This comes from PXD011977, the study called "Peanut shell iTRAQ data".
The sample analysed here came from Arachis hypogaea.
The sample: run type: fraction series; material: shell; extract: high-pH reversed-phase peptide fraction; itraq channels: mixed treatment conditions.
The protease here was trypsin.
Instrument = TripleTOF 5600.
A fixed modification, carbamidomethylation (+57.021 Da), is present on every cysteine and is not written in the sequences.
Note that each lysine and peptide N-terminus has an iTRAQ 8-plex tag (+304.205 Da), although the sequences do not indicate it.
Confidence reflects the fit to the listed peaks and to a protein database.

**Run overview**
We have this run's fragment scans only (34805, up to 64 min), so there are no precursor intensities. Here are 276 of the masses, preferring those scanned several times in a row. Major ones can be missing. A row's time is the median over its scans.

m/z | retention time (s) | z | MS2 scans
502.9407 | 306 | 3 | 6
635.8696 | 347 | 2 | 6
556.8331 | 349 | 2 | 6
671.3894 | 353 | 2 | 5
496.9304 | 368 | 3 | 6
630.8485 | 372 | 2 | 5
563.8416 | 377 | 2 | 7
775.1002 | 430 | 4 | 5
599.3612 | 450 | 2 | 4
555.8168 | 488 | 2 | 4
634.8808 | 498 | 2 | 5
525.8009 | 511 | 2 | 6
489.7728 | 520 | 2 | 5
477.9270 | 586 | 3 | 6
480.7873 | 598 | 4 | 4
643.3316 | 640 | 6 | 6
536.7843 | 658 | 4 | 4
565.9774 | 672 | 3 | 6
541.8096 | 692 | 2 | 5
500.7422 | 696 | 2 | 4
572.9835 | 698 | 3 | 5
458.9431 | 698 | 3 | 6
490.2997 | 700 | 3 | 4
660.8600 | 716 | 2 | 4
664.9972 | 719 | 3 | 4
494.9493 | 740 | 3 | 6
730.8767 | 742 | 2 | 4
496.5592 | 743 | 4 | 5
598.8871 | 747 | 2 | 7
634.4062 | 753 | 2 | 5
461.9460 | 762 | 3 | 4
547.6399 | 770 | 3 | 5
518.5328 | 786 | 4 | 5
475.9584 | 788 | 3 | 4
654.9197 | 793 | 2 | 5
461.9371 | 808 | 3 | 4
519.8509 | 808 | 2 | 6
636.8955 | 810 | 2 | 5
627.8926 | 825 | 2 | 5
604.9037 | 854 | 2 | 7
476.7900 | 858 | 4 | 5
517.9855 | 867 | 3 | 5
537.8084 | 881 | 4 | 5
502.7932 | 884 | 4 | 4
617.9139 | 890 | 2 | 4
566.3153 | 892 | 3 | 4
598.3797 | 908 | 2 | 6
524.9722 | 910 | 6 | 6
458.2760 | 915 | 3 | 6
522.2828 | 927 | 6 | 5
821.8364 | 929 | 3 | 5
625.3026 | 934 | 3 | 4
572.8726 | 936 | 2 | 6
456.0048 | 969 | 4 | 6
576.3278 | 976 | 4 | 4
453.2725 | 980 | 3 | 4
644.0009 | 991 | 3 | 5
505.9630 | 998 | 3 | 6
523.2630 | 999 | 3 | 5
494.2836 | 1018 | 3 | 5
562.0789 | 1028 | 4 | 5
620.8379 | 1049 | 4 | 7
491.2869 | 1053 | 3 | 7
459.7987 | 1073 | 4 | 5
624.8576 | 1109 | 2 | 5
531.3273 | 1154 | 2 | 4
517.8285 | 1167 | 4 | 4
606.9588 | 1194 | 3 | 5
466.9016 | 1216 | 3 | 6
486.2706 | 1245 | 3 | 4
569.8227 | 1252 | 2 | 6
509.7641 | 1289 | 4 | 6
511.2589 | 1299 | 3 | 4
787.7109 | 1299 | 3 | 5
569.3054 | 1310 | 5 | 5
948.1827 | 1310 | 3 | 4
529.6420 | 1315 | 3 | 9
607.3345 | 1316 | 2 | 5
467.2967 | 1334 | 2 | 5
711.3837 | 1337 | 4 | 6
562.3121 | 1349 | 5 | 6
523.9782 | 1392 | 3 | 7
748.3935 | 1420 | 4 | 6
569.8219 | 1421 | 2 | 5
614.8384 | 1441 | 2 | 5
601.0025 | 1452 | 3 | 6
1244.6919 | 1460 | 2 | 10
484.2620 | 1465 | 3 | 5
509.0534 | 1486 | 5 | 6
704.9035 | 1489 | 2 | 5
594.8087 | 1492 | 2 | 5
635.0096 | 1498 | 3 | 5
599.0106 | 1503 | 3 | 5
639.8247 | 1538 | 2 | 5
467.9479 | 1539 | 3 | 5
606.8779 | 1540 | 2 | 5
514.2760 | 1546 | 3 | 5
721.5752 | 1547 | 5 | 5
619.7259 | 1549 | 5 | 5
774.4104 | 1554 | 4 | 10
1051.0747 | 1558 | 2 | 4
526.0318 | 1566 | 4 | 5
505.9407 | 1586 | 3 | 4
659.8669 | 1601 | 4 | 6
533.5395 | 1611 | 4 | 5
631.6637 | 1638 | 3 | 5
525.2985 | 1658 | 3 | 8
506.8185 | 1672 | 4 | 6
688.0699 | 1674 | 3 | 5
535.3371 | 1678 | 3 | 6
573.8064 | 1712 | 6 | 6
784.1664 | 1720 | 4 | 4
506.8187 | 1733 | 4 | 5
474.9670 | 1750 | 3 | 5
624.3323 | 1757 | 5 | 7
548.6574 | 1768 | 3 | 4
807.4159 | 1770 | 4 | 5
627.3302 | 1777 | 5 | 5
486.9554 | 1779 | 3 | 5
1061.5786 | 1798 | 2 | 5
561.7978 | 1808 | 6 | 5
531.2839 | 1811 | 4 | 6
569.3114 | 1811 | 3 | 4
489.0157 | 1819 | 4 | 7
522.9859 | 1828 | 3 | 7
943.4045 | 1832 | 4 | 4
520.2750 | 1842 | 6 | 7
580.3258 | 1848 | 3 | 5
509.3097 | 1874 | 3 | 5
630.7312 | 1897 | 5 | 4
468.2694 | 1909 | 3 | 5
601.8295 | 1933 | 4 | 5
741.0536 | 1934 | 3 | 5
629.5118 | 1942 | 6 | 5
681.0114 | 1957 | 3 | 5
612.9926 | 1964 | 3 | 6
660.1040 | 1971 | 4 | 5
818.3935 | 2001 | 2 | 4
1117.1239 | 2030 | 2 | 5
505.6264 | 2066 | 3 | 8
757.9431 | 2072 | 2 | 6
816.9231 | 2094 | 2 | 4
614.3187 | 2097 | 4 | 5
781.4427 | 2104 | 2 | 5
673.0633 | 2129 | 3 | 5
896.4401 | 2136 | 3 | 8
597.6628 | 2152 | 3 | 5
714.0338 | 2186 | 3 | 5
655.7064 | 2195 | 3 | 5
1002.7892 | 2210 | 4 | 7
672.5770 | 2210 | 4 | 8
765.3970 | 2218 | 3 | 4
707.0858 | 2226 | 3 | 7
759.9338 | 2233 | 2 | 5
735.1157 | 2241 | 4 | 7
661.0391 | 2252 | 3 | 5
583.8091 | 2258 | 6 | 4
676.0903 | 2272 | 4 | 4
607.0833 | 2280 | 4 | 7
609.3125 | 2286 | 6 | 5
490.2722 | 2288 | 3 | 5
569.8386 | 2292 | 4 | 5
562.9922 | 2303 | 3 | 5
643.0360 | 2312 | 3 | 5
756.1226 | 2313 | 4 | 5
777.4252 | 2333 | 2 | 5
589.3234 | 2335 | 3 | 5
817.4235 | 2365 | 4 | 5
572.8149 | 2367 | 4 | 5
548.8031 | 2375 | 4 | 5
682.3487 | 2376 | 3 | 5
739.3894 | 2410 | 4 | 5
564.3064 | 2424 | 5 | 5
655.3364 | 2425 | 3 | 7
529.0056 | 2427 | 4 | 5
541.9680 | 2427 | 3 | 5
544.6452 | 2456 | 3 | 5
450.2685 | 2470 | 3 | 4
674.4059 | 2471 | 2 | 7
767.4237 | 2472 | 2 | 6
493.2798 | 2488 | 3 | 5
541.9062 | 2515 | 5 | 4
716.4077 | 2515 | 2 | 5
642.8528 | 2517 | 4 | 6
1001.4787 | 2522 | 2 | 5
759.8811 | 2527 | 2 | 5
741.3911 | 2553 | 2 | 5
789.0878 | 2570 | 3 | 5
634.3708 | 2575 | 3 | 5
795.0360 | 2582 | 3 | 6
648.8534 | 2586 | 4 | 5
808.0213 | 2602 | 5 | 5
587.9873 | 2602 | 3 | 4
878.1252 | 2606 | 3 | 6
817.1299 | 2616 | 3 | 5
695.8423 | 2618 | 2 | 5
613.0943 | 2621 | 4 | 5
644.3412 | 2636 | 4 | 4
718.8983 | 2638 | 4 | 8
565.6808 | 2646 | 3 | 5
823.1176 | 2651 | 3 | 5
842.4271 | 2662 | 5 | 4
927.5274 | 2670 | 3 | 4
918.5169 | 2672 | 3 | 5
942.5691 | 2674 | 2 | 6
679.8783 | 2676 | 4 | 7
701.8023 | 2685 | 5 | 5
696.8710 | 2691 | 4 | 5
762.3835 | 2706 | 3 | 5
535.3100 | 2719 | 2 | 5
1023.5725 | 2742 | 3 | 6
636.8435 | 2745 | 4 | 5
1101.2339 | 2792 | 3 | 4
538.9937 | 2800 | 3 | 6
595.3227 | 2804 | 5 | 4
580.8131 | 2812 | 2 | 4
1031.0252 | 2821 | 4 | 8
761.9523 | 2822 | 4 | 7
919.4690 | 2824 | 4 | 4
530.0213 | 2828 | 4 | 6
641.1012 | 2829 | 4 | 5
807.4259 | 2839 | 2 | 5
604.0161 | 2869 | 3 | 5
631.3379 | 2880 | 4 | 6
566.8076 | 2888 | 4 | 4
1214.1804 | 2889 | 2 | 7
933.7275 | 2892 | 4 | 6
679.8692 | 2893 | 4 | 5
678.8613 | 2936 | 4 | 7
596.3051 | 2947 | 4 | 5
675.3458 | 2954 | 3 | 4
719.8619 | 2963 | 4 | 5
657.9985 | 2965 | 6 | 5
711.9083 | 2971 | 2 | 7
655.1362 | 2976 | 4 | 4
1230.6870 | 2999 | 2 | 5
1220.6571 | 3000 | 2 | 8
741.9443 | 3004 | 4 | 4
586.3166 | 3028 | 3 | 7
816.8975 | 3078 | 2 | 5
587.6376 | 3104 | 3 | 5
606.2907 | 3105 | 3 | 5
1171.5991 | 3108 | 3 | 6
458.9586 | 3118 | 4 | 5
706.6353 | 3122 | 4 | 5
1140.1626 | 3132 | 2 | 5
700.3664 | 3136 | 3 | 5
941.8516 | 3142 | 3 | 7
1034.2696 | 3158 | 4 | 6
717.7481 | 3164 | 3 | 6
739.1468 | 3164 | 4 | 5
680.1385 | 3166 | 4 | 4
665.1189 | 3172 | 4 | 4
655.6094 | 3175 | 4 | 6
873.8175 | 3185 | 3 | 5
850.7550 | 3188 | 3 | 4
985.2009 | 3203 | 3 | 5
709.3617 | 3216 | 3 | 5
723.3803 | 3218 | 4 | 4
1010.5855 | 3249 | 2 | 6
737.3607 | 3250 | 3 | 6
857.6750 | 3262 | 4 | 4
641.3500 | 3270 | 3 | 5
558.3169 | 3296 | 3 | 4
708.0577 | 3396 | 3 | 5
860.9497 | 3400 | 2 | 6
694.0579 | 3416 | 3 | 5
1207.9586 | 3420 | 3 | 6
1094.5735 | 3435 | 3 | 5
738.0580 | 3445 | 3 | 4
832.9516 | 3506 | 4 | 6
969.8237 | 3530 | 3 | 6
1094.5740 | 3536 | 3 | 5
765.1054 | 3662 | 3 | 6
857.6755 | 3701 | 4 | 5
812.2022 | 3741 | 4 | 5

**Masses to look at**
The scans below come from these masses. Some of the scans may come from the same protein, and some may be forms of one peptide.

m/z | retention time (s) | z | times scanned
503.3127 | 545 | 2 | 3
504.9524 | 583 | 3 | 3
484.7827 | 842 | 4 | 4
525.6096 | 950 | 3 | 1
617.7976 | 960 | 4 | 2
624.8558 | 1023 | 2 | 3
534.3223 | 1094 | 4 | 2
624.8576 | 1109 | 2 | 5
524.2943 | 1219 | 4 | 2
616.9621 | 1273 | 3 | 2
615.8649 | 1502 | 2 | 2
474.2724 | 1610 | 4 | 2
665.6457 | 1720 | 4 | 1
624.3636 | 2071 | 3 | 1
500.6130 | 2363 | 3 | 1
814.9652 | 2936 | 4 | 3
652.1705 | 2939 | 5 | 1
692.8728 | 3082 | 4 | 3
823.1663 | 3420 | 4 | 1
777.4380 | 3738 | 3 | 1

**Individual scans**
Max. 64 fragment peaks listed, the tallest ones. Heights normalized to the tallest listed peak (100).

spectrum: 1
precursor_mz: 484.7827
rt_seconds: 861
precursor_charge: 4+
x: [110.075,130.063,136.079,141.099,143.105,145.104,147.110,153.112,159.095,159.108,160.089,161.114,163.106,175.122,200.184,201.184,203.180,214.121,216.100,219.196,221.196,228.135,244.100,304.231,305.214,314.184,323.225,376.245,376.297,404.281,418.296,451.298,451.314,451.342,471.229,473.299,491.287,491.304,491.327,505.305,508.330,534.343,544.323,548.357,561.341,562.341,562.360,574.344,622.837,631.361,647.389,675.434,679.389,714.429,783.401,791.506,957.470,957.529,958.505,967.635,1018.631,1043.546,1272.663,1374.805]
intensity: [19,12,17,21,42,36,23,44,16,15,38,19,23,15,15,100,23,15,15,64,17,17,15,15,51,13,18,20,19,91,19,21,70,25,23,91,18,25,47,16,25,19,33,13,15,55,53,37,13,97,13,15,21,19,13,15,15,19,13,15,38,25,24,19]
Peaks accounted for: 305.214 (whole tag); 404.281 (b1+); 451.314 (y1+); 471.229 (int. NEAR); 473.299 (b2-H2O+); 491.304 (b2+); 562.341 (b3+); 574.344 (y8++); 622.837 (y9-NH3++); 631.361 (y9++); 675.434 (b4+); 679.389 (y10-NH3++); 714.429 (y11-H2O++); 791.506 (y5+); 1018.631 (y7+); 1374.805 (y10+)
Best candidate: VSALNEARPGSVK, 99%
Source protein: ETFB lysine methyltransferase (Ahy_A02g009412, A0A445EGY2)

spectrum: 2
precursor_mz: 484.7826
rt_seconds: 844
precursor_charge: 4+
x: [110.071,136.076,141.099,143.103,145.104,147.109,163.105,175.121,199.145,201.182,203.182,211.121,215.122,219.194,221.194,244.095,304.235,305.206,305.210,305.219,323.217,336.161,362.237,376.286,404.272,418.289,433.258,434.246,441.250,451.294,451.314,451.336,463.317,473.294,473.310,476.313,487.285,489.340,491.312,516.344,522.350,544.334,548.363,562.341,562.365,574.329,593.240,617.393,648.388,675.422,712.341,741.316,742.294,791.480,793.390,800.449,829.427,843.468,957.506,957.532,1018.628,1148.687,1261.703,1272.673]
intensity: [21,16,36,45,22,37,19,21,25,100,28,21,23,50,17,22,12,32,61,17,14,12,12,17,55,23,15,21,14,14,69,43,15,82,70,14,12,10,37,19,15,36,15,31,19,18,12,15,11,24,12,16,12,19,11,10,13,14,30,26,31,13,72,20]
Same precursor as scan 1 and at about the same time. Shared peaks include scan 1's b1+, b2+, b3+, b4+, y1+ and y7+.
Peaks accounted for: 305.210 (whole tag); 376.286 (a1+); 404.272 (b1+); 451.314 (y1+); 463.317 (a2+); 473.310 (b2-H2O+); 491.312 (b2+); 544.334 (b3-H2O+); 562.341 (b3+); 574.329 (y8++); 675.422 (b4+); 791.480 (y5+); 1018.628 (y7+); 1261.703 (y9+)
Best candidate: VSALNEARPGSVK, 99%
Source protein: ETFB lysine methyltransferase (Ahy_A02g009412, A0A445EGY2)

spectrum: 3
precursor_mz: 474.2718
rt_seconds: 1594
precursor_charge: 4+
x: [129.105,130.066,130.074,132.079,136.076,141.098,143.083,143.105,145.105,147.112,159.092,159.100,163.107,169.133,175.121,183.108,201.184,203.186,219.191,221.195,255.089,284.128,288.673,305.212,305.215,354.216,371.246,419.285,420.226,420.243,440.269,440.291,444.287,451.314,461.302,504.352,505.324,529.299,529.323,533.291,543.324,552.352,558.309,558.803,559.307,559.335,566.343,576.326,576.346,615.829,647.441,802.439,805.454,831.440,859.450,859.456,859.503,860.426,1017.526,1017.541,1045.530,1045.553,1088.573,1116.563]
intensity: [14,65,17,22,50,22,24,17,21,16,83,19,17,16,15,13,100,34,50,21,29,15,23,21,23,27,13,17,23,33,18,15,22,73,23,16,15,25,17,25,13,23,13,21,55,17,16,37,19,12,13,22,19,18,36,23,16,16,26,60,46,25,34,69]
Peaks accounted for: 159.092 (imm(W)); 288.673 (b2++); 305.212 (whole tag); 451.314 (y1+); 559.307 (b2-NH3+); 576.346 (b2+); 647.441 (y3-H2O+); 802.439 (b4+); 859.456 (b5+); 1017.541 (a6+); 1045.530 (b6+); 1088.573 (a7+); 1116.563 (b7+)
Best candidate: RDPEGWAILTK, 50%
Source protein: Protein SIEVE ELEMENT OCCLUSION B (Ahy_B09g097958, A0A444XQ91), if the peptide is right

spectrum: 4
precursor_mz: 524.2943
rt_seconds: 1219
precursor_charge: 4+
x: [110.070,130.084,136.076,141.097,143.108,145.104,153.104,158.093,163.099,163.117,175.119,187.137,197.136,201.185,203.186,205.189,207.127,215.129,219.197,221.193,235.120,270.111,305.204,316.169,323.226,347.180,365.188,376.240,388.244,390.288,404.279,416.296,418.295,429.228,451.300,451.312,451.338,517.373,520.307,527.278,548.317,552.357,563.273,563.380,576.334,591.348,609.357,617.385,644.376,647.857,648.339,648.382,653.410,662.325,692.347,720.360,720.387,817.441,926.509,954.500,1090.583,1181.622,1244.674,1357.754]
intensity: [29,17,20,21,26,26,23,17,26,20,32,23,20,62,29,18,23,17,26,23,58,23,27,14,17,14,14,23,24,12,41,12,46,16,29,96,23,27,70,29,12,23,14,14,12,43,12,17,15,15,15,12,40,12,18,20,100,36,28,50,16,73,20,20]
Peaks accounted for: 110.070 (imm(H)); 451.312 (y1+); 520.307 (b2+); 527.278 (b7++); 552.357 (y2+); 591.348 (b3+); 647.857 (b9++); 653.410 (y3+); 720.387 (b4+); 817.441 (b5+); 954.500 (b6+); 1181.622 (b8+); 1357.754 (y9-NH3+)
Best candidate: TNAEPHVQLFTTK, 99%
Source protein: Uncharacterized protein (Ahy_B10g105056, A0A444X716)

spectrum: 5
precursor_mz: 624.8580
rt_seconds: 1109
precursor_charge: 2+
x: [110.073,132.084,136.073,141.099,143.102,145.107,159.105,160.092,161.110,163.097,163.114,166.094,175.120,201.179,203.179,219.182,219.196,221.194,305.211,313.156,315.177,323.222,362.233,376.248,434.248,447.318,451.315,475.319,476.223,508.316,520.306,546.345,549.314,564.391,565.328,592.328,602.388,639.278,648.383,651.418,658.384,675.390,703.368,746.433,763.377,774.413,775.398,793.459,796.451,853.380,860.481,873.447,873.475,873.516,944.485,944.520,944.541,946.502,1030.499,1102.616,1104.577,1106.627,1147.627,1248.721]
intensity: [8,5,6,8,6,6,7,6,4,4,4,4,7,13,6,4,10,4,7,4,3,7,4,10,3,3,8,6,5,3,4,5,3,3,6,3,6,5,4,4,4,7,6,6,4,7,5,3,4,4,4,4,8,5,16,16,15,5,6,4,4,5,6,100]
Peaks accounted for: 175.120 (y1+); 305.211 (whole tag); 376.248 (b1+); 447.318 (a2+); 475.319 (b2+); 546.345 (b3+); 675.390 (b4+); 703.368 (y6+); 746.433 (b5+); 774.413 (y7+); 873.475 (y8+); 1248.721 (precursor+)
Best candidate: AVAEALQSR, 90%
Source protein: ACT domain-containing protein (Ahy_B03g068763, A0A445AAT5)

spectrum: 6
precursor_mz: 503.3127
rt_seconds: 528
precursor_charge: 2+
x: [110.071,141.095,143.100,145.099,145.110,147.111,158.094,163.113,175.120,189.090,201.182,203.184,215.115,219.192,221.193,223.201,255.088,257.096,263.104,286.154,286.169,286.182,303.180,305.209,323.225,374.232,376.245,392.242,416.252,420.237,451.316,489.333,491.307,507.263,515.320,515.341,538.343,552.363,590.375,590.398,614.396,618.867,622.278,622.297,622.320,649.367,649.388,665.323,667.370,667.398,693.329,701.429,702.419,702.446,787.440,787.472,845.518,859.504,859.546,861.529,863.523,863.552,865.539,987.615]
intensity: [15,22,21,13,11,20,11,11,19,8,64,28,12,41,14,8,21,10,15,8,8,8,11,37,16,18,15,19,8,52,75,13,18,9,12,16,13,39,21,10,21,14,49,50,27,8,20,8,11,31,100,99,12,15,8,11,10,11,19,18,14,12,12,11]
Peaks accounted for: 158.094 (y1-NH3+); 175.120 (y1+); 215.115 (y2-NH3+); 286.154 (y3-NH3+); 303.180 (y3+); 305.209 (whole tag); 392.242 (b1+); 491.307 (b2+); 590.375 (b3+); 614.396 (y6+)
Best candidate: SVVLAGR, 90%
Source protein: Ketol-acid reductoisomerase, chloroplastic (Ahy_B03g066672, A0A445A4W1)

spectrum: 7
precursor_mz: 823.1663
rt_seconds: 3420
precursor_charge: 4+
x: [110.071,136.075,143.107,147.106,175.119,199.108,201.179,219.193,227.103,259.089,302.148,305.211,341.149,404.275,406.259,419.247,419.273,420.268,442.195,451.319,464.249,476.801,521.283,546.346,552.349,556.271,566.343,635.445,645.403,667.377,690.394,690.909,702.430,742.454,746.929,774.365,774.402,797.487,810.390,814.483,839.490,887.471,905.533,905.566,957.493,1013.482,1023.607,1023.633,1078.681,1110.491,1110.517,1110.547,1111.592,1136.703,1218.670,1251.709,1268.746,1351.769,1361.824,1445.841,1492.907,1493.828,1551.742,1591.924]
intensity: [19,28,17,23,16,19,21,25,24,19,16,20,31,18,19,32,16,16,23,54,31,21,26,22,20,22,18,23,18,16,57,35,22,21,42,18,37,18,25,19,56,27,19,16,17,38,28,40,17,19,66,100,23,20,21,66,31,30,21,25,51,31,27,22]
Peaks accounted for: 110.071 (imm(H)); 175.119 (y1+); 302.148 (int. PGF); 305.211 (whole tag); 404.275 (b1+); 476.801 (b6++); 690.394 (b10++); 702.430 (b4+); 746.929 (b11++); 839.490 (b5+); 1013.482 (y9+); 1023.633 (b7+); 1110.547 (y10+); 1136.703 (b8+); 1251.709 (b9+); 1492.907 (b11+); 1551.742 (y14+); 1591.924 (b12+)
Best candidate: VLQGHIALDQLVFPENTPGFVMDAFAR, 90%
Source protein: Xaa-Pro aminopeptidase P (Ahy_B06g081049, A0A444YJZ9)

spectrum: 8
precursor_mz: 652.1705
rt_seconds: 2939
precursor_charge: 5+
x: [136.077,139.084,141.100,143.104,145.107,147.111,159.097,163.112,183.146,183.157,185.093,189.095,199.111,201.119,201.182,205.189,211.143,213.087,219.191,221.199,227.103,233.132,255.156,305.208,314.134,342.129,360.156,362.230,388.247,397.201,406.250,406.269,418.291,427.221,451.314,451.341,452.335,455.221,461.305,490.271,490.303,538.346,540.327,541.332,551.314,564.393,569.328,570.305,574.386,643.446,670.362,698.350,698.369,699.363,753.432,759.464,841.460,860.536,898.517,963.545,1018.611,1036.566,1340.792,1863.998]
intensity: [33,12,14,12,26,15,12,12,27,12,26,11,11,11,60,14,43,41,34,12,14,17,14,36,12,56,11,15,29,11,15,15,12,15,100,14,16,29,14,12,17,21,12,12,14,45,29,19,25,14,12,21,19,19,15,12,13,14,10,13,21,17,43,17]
Peaks accounted for: 136.077 (imm(Y)); 305.208 (whole tag); 342.129 (int. PED); 406.250 (b1+); 451.314 (y1+); 541.332 (a2+); 551.314 (b2-H2O+); 564.393 (y2+); 569.328 (b2+); 670.362 (a3+); 698.369 (b3+); 841.460 (b9++); 1018.611 (y6+); 1340.792 (b6+); 1863.998 (b11-H2O+)
Best candidate: TYEPIKPEDLSPLFPDELIK, 90%
Source protein: tryptophan synthase (Ahy_B10g105933, A0A444X989)

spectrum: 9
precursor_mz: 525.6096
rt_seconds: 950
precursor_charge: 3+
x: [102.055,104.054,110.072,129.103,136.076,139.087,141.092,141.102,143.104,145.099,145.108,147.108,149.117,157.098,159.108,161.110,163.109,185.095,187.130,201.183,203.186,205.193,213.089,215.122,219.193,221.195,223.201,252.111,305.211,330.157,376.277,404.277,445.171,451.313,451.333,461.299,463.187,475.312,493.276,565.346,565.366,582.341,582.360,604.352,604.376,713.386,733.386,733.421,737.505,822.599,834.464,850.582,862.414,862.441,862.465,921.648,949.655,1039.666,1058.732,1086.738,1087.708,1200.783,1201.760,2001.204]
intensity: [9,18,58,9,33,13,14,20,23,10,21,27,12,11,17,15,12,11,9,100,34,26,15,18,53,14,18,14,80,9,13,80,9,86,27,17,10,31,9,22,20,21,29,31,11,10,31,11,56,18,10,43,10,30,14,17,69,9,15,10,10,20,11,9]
Peaks accounted for: 104.054 (imm(M)); 305.211 (whole tag); 376.277 (a1+); 404.277 (b1+); 451.313 (y1+); 475.312 (b2+); 582.360 (y2+); 604.352 (b3+); 713.386 (y3+); 733.386 (b4+); 862.441 (b5+)
Best candidate: VAEEEMMK, 90%
Source protein: Uncharacterized protein (Ahy_B10g105056, A0A444X716)

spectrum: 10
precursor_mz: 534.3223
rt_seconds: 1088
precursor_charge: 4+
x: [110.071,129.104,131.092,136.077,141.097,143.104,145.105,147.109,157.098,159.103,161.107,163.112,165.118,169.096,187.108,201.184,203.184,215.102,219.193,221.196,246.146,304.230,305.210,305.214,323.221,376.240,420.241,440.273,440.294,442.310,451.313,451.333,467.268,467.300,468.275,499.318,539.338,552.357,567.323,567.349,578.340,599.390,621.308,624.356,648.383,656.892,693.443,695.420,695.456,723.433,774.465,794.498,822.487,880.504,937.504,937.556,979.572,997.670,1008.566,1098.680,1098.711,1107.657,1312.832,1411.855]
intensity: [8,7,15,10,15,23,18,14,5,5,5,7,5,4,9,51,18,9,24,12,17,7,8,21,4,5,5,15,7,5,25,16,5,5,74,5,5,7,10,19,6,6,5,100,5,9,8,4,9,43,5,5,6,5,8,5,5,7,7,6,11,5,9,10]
Peaks accounted for: 136.077 (imm(Y)); 157.098 (int. VG); 187.108 (int. VD-CO); 215.102 (int. VD); 305.210 (whole tag); 440.273 (a1+); 442.310 (y2++); 451.313 (y1+); 468.275 (b1+); 567.349 (b2+); 599.390 (y5++); 624.356 (b3+); 648.383 (y6-NH3++); 723.433 (b4+); 794.498 (a5+); 822.487 (b5+); 997.670 (y3+); 1098.711 (y4+); 1411.855 (y7+)
Best candidate: YVGVVDVTNKK, 99%
Source protein: ACT domain-containing protein (Ahy_B03g068763, A0A445AAT5)

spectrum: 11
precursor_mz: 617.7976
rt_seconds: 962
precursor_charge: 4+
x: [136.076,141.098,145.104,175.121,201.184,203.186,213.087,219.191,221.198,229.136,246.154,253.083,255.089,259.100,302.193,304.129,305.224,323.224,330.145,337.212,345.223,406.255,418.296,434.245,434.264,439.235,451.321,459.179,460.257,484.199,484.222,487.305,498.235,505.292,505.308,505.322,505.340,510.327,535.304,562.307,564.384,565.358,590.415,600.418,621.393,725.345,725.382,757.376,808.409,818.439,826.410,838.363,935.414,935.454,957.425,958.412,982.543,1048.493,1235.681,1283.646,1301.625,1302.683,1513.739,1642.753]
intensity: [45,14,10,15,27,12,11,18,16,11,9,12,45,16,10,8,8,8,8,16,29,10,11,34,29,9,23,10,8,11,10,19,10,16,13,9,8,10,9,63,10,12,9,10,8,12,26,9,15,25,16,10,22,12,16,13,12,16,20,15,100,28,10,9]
Peaks accounted for: 136.076 (imm(Y)); 175.121 (y1+); 213.087 (int. PD); 246.154 (y2+); 345.223 (y3+); 406.255 (a1+); 434.264 (b1+); 460.257 (y4+); 505.292 (b2+); 562.307 (b3+); 725.382 (b4+); 757.376 (y14++); 808.409 (b5-H2O+); 818.439 (y8+); 826.410 (b5+); 1048.493 (y10+); 1283.646 (y12-H2O+); 1301.625 (y12+); 1513.739 (y14+); 1642.753 (y15+)
Best candidate: EAGYTEPDPRDDLSGTDVAR, 99%
Source protein: ACT domain-containing protein (Ahy_B03g068763, A0A445AAT5)

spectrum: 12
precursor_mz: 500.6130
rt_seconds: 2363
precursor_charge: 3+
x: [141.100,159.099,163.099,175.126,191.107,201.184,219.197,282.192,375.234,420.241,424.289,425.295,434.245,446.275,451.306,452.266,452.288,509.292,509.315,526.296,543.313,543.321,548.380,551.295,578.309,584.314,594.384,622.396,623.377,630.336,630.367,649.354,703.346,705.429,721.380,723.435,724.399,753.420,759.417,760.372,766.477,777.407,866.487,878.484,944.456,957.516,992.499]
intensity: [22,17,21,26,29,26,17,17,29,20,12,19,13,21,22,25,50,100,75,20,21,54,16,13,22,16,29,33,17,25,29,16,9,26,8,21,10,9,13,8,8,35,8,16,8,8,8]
Peaks accounted for: 375.234 (y3+); 424.289 (a1+); 446.275 (y4+); 452.288 (b1+); 509.315 (b2+); 526.296 (y5-NH3+); 543.321 (y5+); 594.384 (a3+); 622.396 (b3+); 630.367 (y6+); 705.429 (b4-H2O+); 723.435 (b4+); 759.417 (y7-H2O+); 878.484 (y8+); 957.516 (b6+)
Best candidate: FGITFSPALSR, 99%
Source protein: Haloacid dehalogenase-like hydrolase domain-containing protein (Ahy_B09g098314, A0A444XRK5)

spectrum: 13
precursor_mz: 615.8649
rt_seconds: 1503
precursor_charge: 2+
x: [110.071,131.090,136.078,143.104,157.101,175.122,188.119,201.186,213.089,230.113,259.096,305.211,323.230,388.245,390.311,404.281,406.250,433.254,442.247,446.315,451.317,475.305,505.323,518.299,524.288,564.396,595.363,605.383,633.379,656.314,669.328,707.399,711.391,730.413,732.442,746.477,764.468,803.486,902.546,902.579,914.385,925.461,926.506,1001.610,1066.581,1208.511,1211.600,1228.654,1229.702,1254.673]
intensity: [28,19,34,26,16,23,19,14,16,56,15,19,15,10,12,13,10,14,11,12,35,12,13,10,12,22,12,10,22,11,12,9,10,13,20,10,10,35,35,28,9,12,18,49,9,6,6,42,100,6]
Peaks accounted for: 213.089 (y2-NH3+); 230.113 (y2+); 305.211 (whole tag); 505.323 (b2+); 605.383 (a3+); 633.379 (b3+); 732.442 (b4+); 803.486 (b5+); 902.546 (b6+); 1001.610 (b7+)
Best candidate: LSQVAVVPN, 99%
Source protein: ACT domain-containing protein (Ahy_B03g068763, A0A445AAT5)

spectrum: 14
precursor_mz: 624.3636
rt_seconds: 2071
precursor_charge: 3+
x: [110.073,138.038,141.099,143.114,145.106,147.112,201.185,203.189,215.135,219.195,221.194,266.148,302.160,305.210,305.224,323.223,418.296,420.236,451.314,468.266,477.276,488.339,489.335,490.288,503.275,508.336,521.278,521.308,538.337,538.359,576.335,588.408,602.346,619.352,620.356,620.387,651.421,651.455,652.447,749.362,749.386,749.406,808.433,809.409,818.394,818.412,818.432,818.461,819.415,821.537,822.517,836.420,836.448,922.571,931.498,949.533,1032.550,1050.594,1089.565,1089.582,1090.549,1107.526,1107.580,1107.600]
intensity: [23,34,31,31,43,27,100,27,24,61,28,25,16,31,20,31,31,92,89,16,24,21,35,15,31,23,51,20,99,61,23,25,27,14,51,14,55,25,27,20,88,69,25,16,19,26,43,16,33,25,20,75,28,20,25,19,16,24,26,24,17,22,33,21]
Peaks accounted for: 305.210 (whole tag); 420.236 (b1+); 451.314 (y1+); 503.275 (b2-H2O+); 521.278 (b2+); 538.359 (y2+); 602.346 (b3-H2O+); 620.356 (b3+); 749.406 (b4+); 808.433 (a5+); 818.412 (b5-H2O+); 819.415 (b5-NH3+); 821.537 (y5+); 836.420 (b5+); 922.571 (y6+); 931.498 (b6-H2O+); 949.533 (b6+); 1032.550 (b7-H2O+); 1089.565 (b8-H2O+); 1090.549 (b8-NH3+); 1107.580 (b8+)
Best candidate: N[Deamidated]TVESITGIISK, 99%
Source protein: Ketol-acid reductoisomerase, chloroplastic (Ahy_B03g066672, A0A445A4W1)

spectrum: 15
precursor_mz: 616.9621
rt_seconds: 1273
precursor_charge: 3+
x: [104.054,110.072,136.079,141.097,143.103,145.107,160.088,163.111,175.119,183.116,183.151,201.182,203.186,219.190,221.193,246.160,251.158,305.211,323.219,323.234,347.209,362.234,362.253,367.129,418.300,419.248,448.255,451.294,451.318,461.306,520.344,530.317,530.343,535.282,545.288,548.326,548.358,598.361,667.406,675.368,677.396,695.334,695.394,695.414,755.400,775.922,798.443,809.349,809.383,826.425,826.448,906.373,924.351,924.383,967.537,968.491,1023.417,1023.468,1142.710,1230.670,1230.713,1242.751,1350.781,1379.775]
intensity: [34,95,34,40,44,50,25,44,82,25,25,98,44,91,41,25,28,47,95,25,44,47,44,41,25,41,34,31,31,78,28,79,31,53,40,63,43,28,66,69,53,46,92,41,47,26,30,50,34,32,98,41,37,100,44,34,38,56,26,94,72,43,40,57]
Peaks accounted for: 104.054 (imm(M)); 175.119 (y1+); 246.160 (y2+); 305.211 (whole tag); 347.209 (y3+); 362.234 (b1+); 448.255 (y4+); 461.306 (b2+); 520.344 (a3+); 530.317 (b3-H2O+); 535.282 (y5+); 548.326 (b3+); 667.406 (a4+); 677.396 (b4-H2O+); 695.394 (b4+); 809.349 (y7+); 826.448 (b5+); 906.373 (y8-H2O+); 924.383 (y8+); 1023.468 (y9+)
Best candidate: GVSFMVDNCSTTAR, 99%
Source protein: Ketol-acid reductoisomerase, chloroplastic (Ahy_B03g066672, A0A445A4W1)

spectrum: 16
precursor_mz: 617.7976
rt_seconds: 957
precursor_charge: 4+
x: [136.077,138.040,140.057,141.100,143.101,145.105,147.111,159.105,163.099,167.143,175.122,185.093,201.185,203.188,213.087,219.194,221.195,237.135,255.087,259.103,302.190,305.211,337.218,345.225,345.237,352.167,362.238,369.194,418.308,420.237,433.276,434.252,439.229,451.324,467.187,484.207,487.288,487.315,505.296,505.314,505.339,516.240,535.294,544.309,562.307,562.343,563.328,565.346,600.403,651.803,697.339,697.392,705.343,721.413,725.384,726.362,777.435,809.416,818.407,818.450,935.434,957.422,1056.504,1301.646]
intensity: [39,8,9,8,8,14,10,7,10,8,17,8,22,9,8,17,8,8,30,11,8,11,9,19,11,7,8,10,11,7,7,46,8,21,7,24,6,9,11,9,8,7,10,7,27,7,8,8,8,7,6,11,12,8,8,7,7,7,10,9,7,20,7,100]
Same precursor as scan 11 and at about the same time. Recurring here: scan 11's b1+, b2+, b3+, b4+, y1+, y3+, y8+ and y12+.
Peaks accounted for: 136.077 (imm(Y)); 175.122 (y1+); 305.211 (whole tag); 345.225 (y3+); 434.252 (b1+); 487.288 (b2-H2O+); 505.296 (b2+); 516.240 (y10-NH3++); 544.309 (b3-H2O+); 562.307 (b3+); 705.343 (y7+); 725.384 (b4+); 818.450 (y8+); 1301.646 (y12+)
Best candidate: EAGYTEPDPRDDLSGTDVAR, 90%
Source protein: ACT domain-containing protein (Ahy_B03g068763, A0A445AAT5)

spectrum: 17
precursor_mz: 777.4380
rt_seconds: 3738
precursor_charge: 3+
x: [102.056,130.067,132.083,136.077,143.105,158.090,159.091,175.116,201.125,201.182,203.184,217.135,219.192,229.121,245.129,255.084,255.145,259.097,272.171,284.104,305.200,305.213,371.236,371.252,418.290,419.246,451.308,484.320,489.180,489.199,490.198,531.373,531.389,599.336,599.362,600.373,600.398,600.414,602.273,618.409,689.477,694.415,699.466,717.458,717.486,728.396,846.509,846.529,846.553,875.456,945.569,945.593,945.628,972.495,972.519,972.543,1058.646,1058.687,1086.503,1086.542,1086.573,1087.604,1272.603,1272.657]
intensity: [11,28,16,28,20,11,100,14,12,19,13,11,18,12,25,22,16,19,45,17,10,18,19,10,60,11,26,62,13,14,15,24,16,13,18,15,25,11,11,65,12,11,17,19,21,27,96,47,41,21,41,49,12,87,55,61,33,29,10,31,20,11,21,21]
Peaks accounted for: 102.056 (imm(E)); 158.090 (y1-NH3+); 159.091 (imm(W)); 175.116 (y1+); 201.125 (int. LS); 217.135 (int. PF-CO); 245.129 (int. PF); 255.145 (y2-NH3+); 272.171 (y2+); 305.213 (whole tag); 371.236 (y3+); 418.290 (b1+); 484.320 (y4+); 489.199 (int. PFED); 531.373 (b2+); 599.362 (y5+); 600.398 (b3-H2O+); 618.409 (b3+); 699.466 (b4-H2O+); 717.486 (b4+); 728.396 (y6+); 846.529 (b5+); 875.456 (y7+); 945.593 (b6+); 972.519 (y8+); 1058.687 (b7+); 1086.573 (y9+); 1272.657 (y10+)
Best candidate: ILSVEVLWNPFEDIVPR, 99%
Source protein: PPIase cyclophilin-type domain-containing protein (Ahy_A06g030645, A0A445CWX6)

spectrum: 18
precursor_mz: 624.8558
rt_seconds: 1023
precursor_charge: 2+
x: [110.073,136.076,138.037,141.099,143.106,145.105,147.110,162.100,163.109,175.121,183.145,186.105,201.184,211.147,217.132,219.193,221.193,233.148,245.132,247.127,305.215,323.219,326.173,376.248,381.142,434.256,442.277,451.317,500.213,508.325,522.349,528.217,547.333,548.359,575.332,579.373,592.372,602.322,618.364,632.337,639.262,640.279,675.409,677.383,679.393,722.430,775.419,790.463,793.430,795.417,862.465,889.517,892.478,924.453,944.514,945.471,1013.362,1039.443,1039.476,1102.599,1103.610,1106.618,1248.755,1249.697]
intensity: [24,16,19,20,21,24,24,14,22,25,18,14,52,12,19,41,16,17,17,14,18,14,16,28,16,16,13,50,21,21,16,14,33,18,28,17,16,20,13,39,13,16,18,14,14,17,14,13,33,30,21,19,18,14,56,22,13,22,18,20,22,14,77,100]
Peaks accounted for: 175.121 (y1+); 305.215 (whole tag); 376.248 (b1+); 675.409 (b4+)
Best candidate: AVAEALQSR, 55%
Source protein: ACT domain-containing protein (Ahy_B03g068763, A0A445AAT5), if the peptide is right

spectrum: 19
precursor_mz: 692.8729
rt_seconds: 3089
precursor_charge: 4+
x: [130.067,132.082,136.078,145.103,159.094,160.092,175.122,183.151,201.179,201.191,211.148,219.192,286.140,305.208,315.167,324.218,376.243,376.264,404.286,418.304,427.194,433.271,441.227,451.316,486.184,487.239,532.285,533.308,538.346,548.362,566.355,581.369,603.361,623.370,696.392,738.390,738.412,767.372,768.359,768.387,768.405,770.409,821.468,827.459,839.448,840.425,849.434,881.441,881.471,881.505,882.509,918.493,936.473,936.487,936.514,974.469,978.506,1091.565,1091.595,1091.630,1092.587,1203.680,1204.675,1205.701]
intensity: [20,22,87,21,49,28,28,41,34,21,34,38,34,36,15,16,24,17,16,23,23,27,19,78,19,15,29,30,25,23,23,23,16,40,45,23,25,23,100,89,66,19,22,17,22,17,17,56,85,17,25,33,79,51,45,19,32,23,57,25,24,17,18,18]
Peaks accounted for: 136.078 (imm(Y)); 159.094 (imm(W)); 286.140 (int. GDL); 376.243 (b1+); 433.271 (b2+); 451.316 (y1+); 486.184 (int. PTDGD); 566.355 (y2+); 623.370 (y3+); 738.390 (y4+); 768.387 (b5+); 839.448 (y5+); 881.471 (b6+); 918.493 (y6-H2O+); 936.487 (y6+); 978.506 (b7+); 1091.595 (b8+); 1204.675 (b9+)
Best candidate: AGYGDLPIIVGEVGWPTDGDK at M+1, 99%
Source protein: glucan endo-1,3-beta-D-glucosidase (Ahy_A06g029281, A0A445CSY3)

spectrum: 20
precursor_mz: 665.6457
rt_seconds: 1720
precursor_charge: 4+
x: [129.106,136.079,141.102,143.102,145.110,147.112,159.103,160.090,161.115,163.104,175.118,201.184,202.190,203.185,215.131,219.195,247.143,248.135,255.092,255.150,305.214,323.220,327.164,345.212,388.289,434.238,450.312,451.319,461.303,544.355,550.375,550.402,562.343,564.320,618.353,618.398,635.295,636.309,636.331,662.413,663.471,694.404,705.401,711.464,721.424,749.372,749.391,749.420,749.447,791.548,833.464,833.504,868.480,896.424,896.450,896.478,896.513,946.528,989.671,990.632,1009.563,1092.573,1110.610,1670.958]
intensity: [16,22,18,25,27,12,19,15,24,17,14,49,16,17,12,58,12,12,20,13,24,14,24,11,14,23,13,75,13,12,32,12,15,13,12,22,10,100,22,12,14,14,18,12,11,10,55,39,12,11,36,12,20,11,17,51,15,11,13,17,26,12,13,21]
Peaks accounted for: 305.214 (whole tag); 327.164 (int. PTGA); 451.319 (y1+); 636.309 (b3+); 662.413 (int. TQK); 663.471 (y3+); 711.464 (y8++); 749.391 (b4+); 896.478 (b5+); 1009.563 (b6+); 1092.573 (b7-H2O+); 1110.610 (b7+); 1670.958 (b9+)
Best candidate: ESDLFLTQKPTGAIVK, 99%
Source protein: Uncharacterized protein (Ahy_B04g068912, A0A444ZB76)

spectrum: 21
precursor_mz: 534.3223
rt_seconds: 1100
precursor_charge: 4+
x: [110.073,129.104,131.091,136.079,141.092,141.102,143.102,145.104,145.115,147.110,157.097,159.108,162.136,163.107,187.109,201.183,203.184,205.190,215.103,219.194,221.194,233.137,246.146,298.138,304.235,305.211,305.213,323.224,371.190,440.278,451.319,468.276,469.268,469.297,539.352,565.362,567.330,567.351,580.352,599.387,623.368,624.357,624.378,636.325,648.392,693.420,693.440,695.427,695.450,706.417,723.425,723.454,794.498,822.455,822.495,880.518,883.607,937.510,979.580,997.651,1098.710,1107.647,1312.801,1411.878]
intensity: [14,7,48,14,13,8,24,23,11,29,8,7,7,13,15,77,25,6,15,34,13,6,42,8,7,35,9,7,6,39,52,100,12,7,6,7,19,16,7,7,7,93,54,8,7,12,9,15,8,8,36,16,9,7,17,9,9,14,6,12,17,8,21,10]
Same precursor as scan 10 and at about the same time. Recurring here: scan 10's b3+, b4+, b5+, y1+, y3+, y4+, y5++ and y7+.
Peaks accounted for: 305.211 (whole tag); 371.190 (int. GVVD); 440.278 (a1+); 451.319 (y1+); 468.276 (b1+); 539.352 (a2+); 567.351 (b2+); 599.387 (y5++); 624.357 (b3+); 648.392 (y6-NH3++); 723.425 (b4+); 794.498 (a5+); 822.495 (b5+); 883.607 (y2+); 937.510 (b6+); 997.651 (y3+); 1098.710 (y4+); 1312.801 (y6+); 1411.878 (y7+)
Best candidate: YVGVVDVTNKK, 99%
Source protein: ACT domain-containing protein (Ahy_B03g068763, A0A445AAT5)

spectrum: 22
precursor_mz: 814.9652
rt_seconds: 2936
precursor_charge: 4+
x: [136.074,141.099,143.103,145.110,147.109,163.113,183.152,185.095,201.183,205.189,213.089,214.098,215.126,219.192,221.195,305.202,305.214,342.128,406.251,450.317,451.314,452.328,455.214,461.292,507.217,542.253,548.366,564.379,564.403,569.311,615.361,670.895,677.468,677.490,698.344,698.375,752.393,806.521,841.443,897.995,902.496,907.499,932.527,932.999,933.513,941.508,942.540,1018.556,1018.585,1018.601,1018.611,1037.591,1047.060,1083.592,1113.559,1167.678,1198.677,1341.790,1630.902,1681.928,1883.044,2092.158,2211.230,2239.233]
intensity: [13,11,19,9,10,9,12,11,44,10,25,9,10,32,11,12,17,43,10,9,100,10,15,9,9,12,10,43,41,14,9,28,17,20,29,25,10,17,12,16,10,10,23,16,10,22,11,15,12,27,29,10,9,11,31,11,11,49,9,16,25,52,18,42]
Same neutral mass as scan 8, at another charge and at about the same time. Recurring here: scan 8's b1+, b3+, y1+, y2+ and y6+.
Peaks accounted for: 136.074 (imm(Y)); 342.128 (int. PED); 406.251 (b1+); 451.314 (y1+); 455.214 (int. PEDL); 564.403 (y2+); 569.311 (b2+); 670.895 (b6++); 677.490 (y3+); 698.375 (b3+); 806.521 (y4+); 897.995 (b10++); 932.527 (b11-H2O++); 932.999 (b11-NH3++); 941.508 (b11++); 1018.611 (y6+); 1037.591 (b13-H2O++); 1681.928 (b9+); 2092.158 (b13+); 2211.230 (a14+); 2239.233 (b14+)
Best candidate: TYEPIKPEDLSPLFPDELIK, 99%
Source protein: tryptophan synthase (Ahy_B10g105933, A0A444X989)

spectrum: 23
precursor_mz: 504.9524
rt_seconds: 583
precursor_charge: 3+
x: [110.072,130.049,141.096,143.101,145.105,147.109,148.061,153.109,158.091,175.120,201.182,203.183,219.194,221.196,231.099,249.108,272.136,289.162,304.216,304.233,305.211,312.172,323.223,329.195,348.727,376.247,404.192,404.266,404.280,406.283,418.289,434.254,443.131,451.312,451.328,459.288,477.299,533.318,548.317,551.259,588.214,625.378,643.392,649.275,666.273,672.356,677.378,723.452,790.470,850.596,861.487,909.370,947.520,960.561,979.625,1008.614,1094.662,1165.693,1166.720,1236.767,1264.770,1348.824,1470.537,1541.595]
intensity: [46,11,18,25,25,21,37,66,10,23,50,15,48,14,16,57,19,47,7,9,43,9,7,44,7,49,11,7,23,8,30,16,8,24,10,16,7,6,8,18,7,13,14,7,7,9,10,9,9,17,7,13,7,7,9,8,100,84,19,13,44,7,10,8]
Peaks accounted for: 130.049 (y1-H2O+); 148.061 (y1+); 231.099 (y2-H2O+); 249.108 (y2+); 305.211 (whole tag); 418.289 (b1+); 677.378 (int. KED); 850.596 (b2+); 979.625 (b3+); 1094.662 (b4+); 1165.693 (b5+); 1236.767 (a6+); 1264.770 (b6+)
Best candidate: IKEDAVTE, 95%
Source protein: anthranilate phosphoribosyltransferase (Ahy_B10g100416, A0A444WWP2)

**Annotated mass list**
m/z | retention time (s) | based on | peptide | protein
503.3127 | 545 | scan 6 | SVVLAGR | Ketol-acid reductoisomerase, chloroplastic (A0A445A4W1)
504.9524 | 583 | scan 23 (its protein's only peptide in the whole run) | IKEDAVTE | anthranilate phosphoribosyltransferase (A0A444WWP2) (rests on one peptide)
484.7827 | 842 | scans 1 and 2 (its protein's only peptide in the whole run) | VSALNEARPGSVK | ETFB lysine methyltransferase (A0A445EGY2) (rests on one peptide)
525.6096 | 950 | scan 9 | VAEEEMMK | Uncharacterized protein (A0A444X716)
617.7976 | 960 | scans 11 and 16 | EAGYTEPDPRDDLSGTDVAR | ACT domain-containing protein (A0A445AAT5)
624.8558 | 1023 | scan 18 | AVAEALQSR (uncertain) | ACT domain-containing protein (A0A445AAT5), if the peptide is right
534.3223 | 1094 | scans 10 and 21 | YVGVVDVTNKK | ACT domain-containing protein (A0A445AAT5)
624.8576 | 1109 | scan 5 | AVAEALQSR | ACT domain-containing protein (A0A445AAT5)
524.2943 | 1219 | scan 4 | TNAEPHVQLFTTK | Uncharacterized protein (A0A444X716)
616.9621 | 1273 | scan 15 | GVSFMVDNCSTTAR | Ketol-acid reductoisomerase, chloroplastic (A0A445A4W1)
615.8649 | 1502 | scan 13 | LSQVAVVPN | ACT domain-containing protein (A0A445AAT5)
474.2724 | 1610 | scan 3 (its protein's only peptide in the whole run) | RDPEGWAILTK (only a guess) | Protein SIEVE ELEMENT OCCLUSION B (A0A444XQ91), if the peptide is right (rests on one peptide)
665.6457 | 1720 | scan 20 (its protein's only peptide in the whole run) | ESDLFLTQKPTGAIVK | Uncharacterized protein (A0A444ZB76) (rests on one peptide)
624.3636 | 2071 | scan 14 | N[Deamidated]TVESITGIISK | Ketol-acid reductoisomerase, chloroplastic (A0A445A4W1)
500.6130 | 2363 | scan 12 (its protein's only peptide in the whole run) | FGITFSPALSR | Haloacid dehalogenase-like hydrolase domain-containing protein (A0A444XRK5) (rests on one peptide)
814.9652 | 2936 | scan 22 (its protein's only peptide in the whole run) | TYEPIKPEDLSPLFPDELIK | tryptophan synthase (A0A444X989) (rests on one peptide)
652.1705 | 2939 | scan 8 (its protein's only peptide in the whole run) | TYEPIKPEDLSPLFPDELIK | tryptophan synthase (A0A444X989) (rests on one peptide)
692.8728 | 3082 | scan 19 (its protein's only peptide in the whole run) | AGYGDLPIIVGEVGWPTDGDK at M+1 | glucan endo-1,3-beta-D-glucosidase (A0A445CSY3) (rests on one peptide)
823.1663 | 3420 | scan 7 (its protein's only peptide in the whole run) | VLQGHIALDQLVFPENTPGFVMDAFAR | Xaa-Pro aminopeptidase P (A0A444YJZ9) (rests on one peptide)
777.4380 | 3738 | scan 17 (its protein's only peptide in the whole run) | ILSVEVLWNPFEDIVPR | PPIase cyclophilin-type domain-containing protein (A0A445CWX6) (rests on one peptide)

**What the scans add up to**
- Scans 4 and 9: 2 peptides of Uncharacterized protein (Ahy_B10g105056, A0A444X716). These scans cover residues 188-195 and 284-296 of its 453 residues.
- Scans 5, 10, 11, 13, 16 and 21: 4 peptides of ACT domain-containing protein (Ahy_B03g068763, A0A445AAT5). These scans cover residues 477-485, 495-503, 772-791 and 855-865 of its 932 residues. Scan 18 may belong here too.
- Scans 6, 14 and 15: 3 peptides of Ketol-acid reductoisomerase, chloroplastic (Ahy_B03g066672, A0A445A4W1). These scans cover residues 335-346, 398-404 and 493-506 of its 581 residues.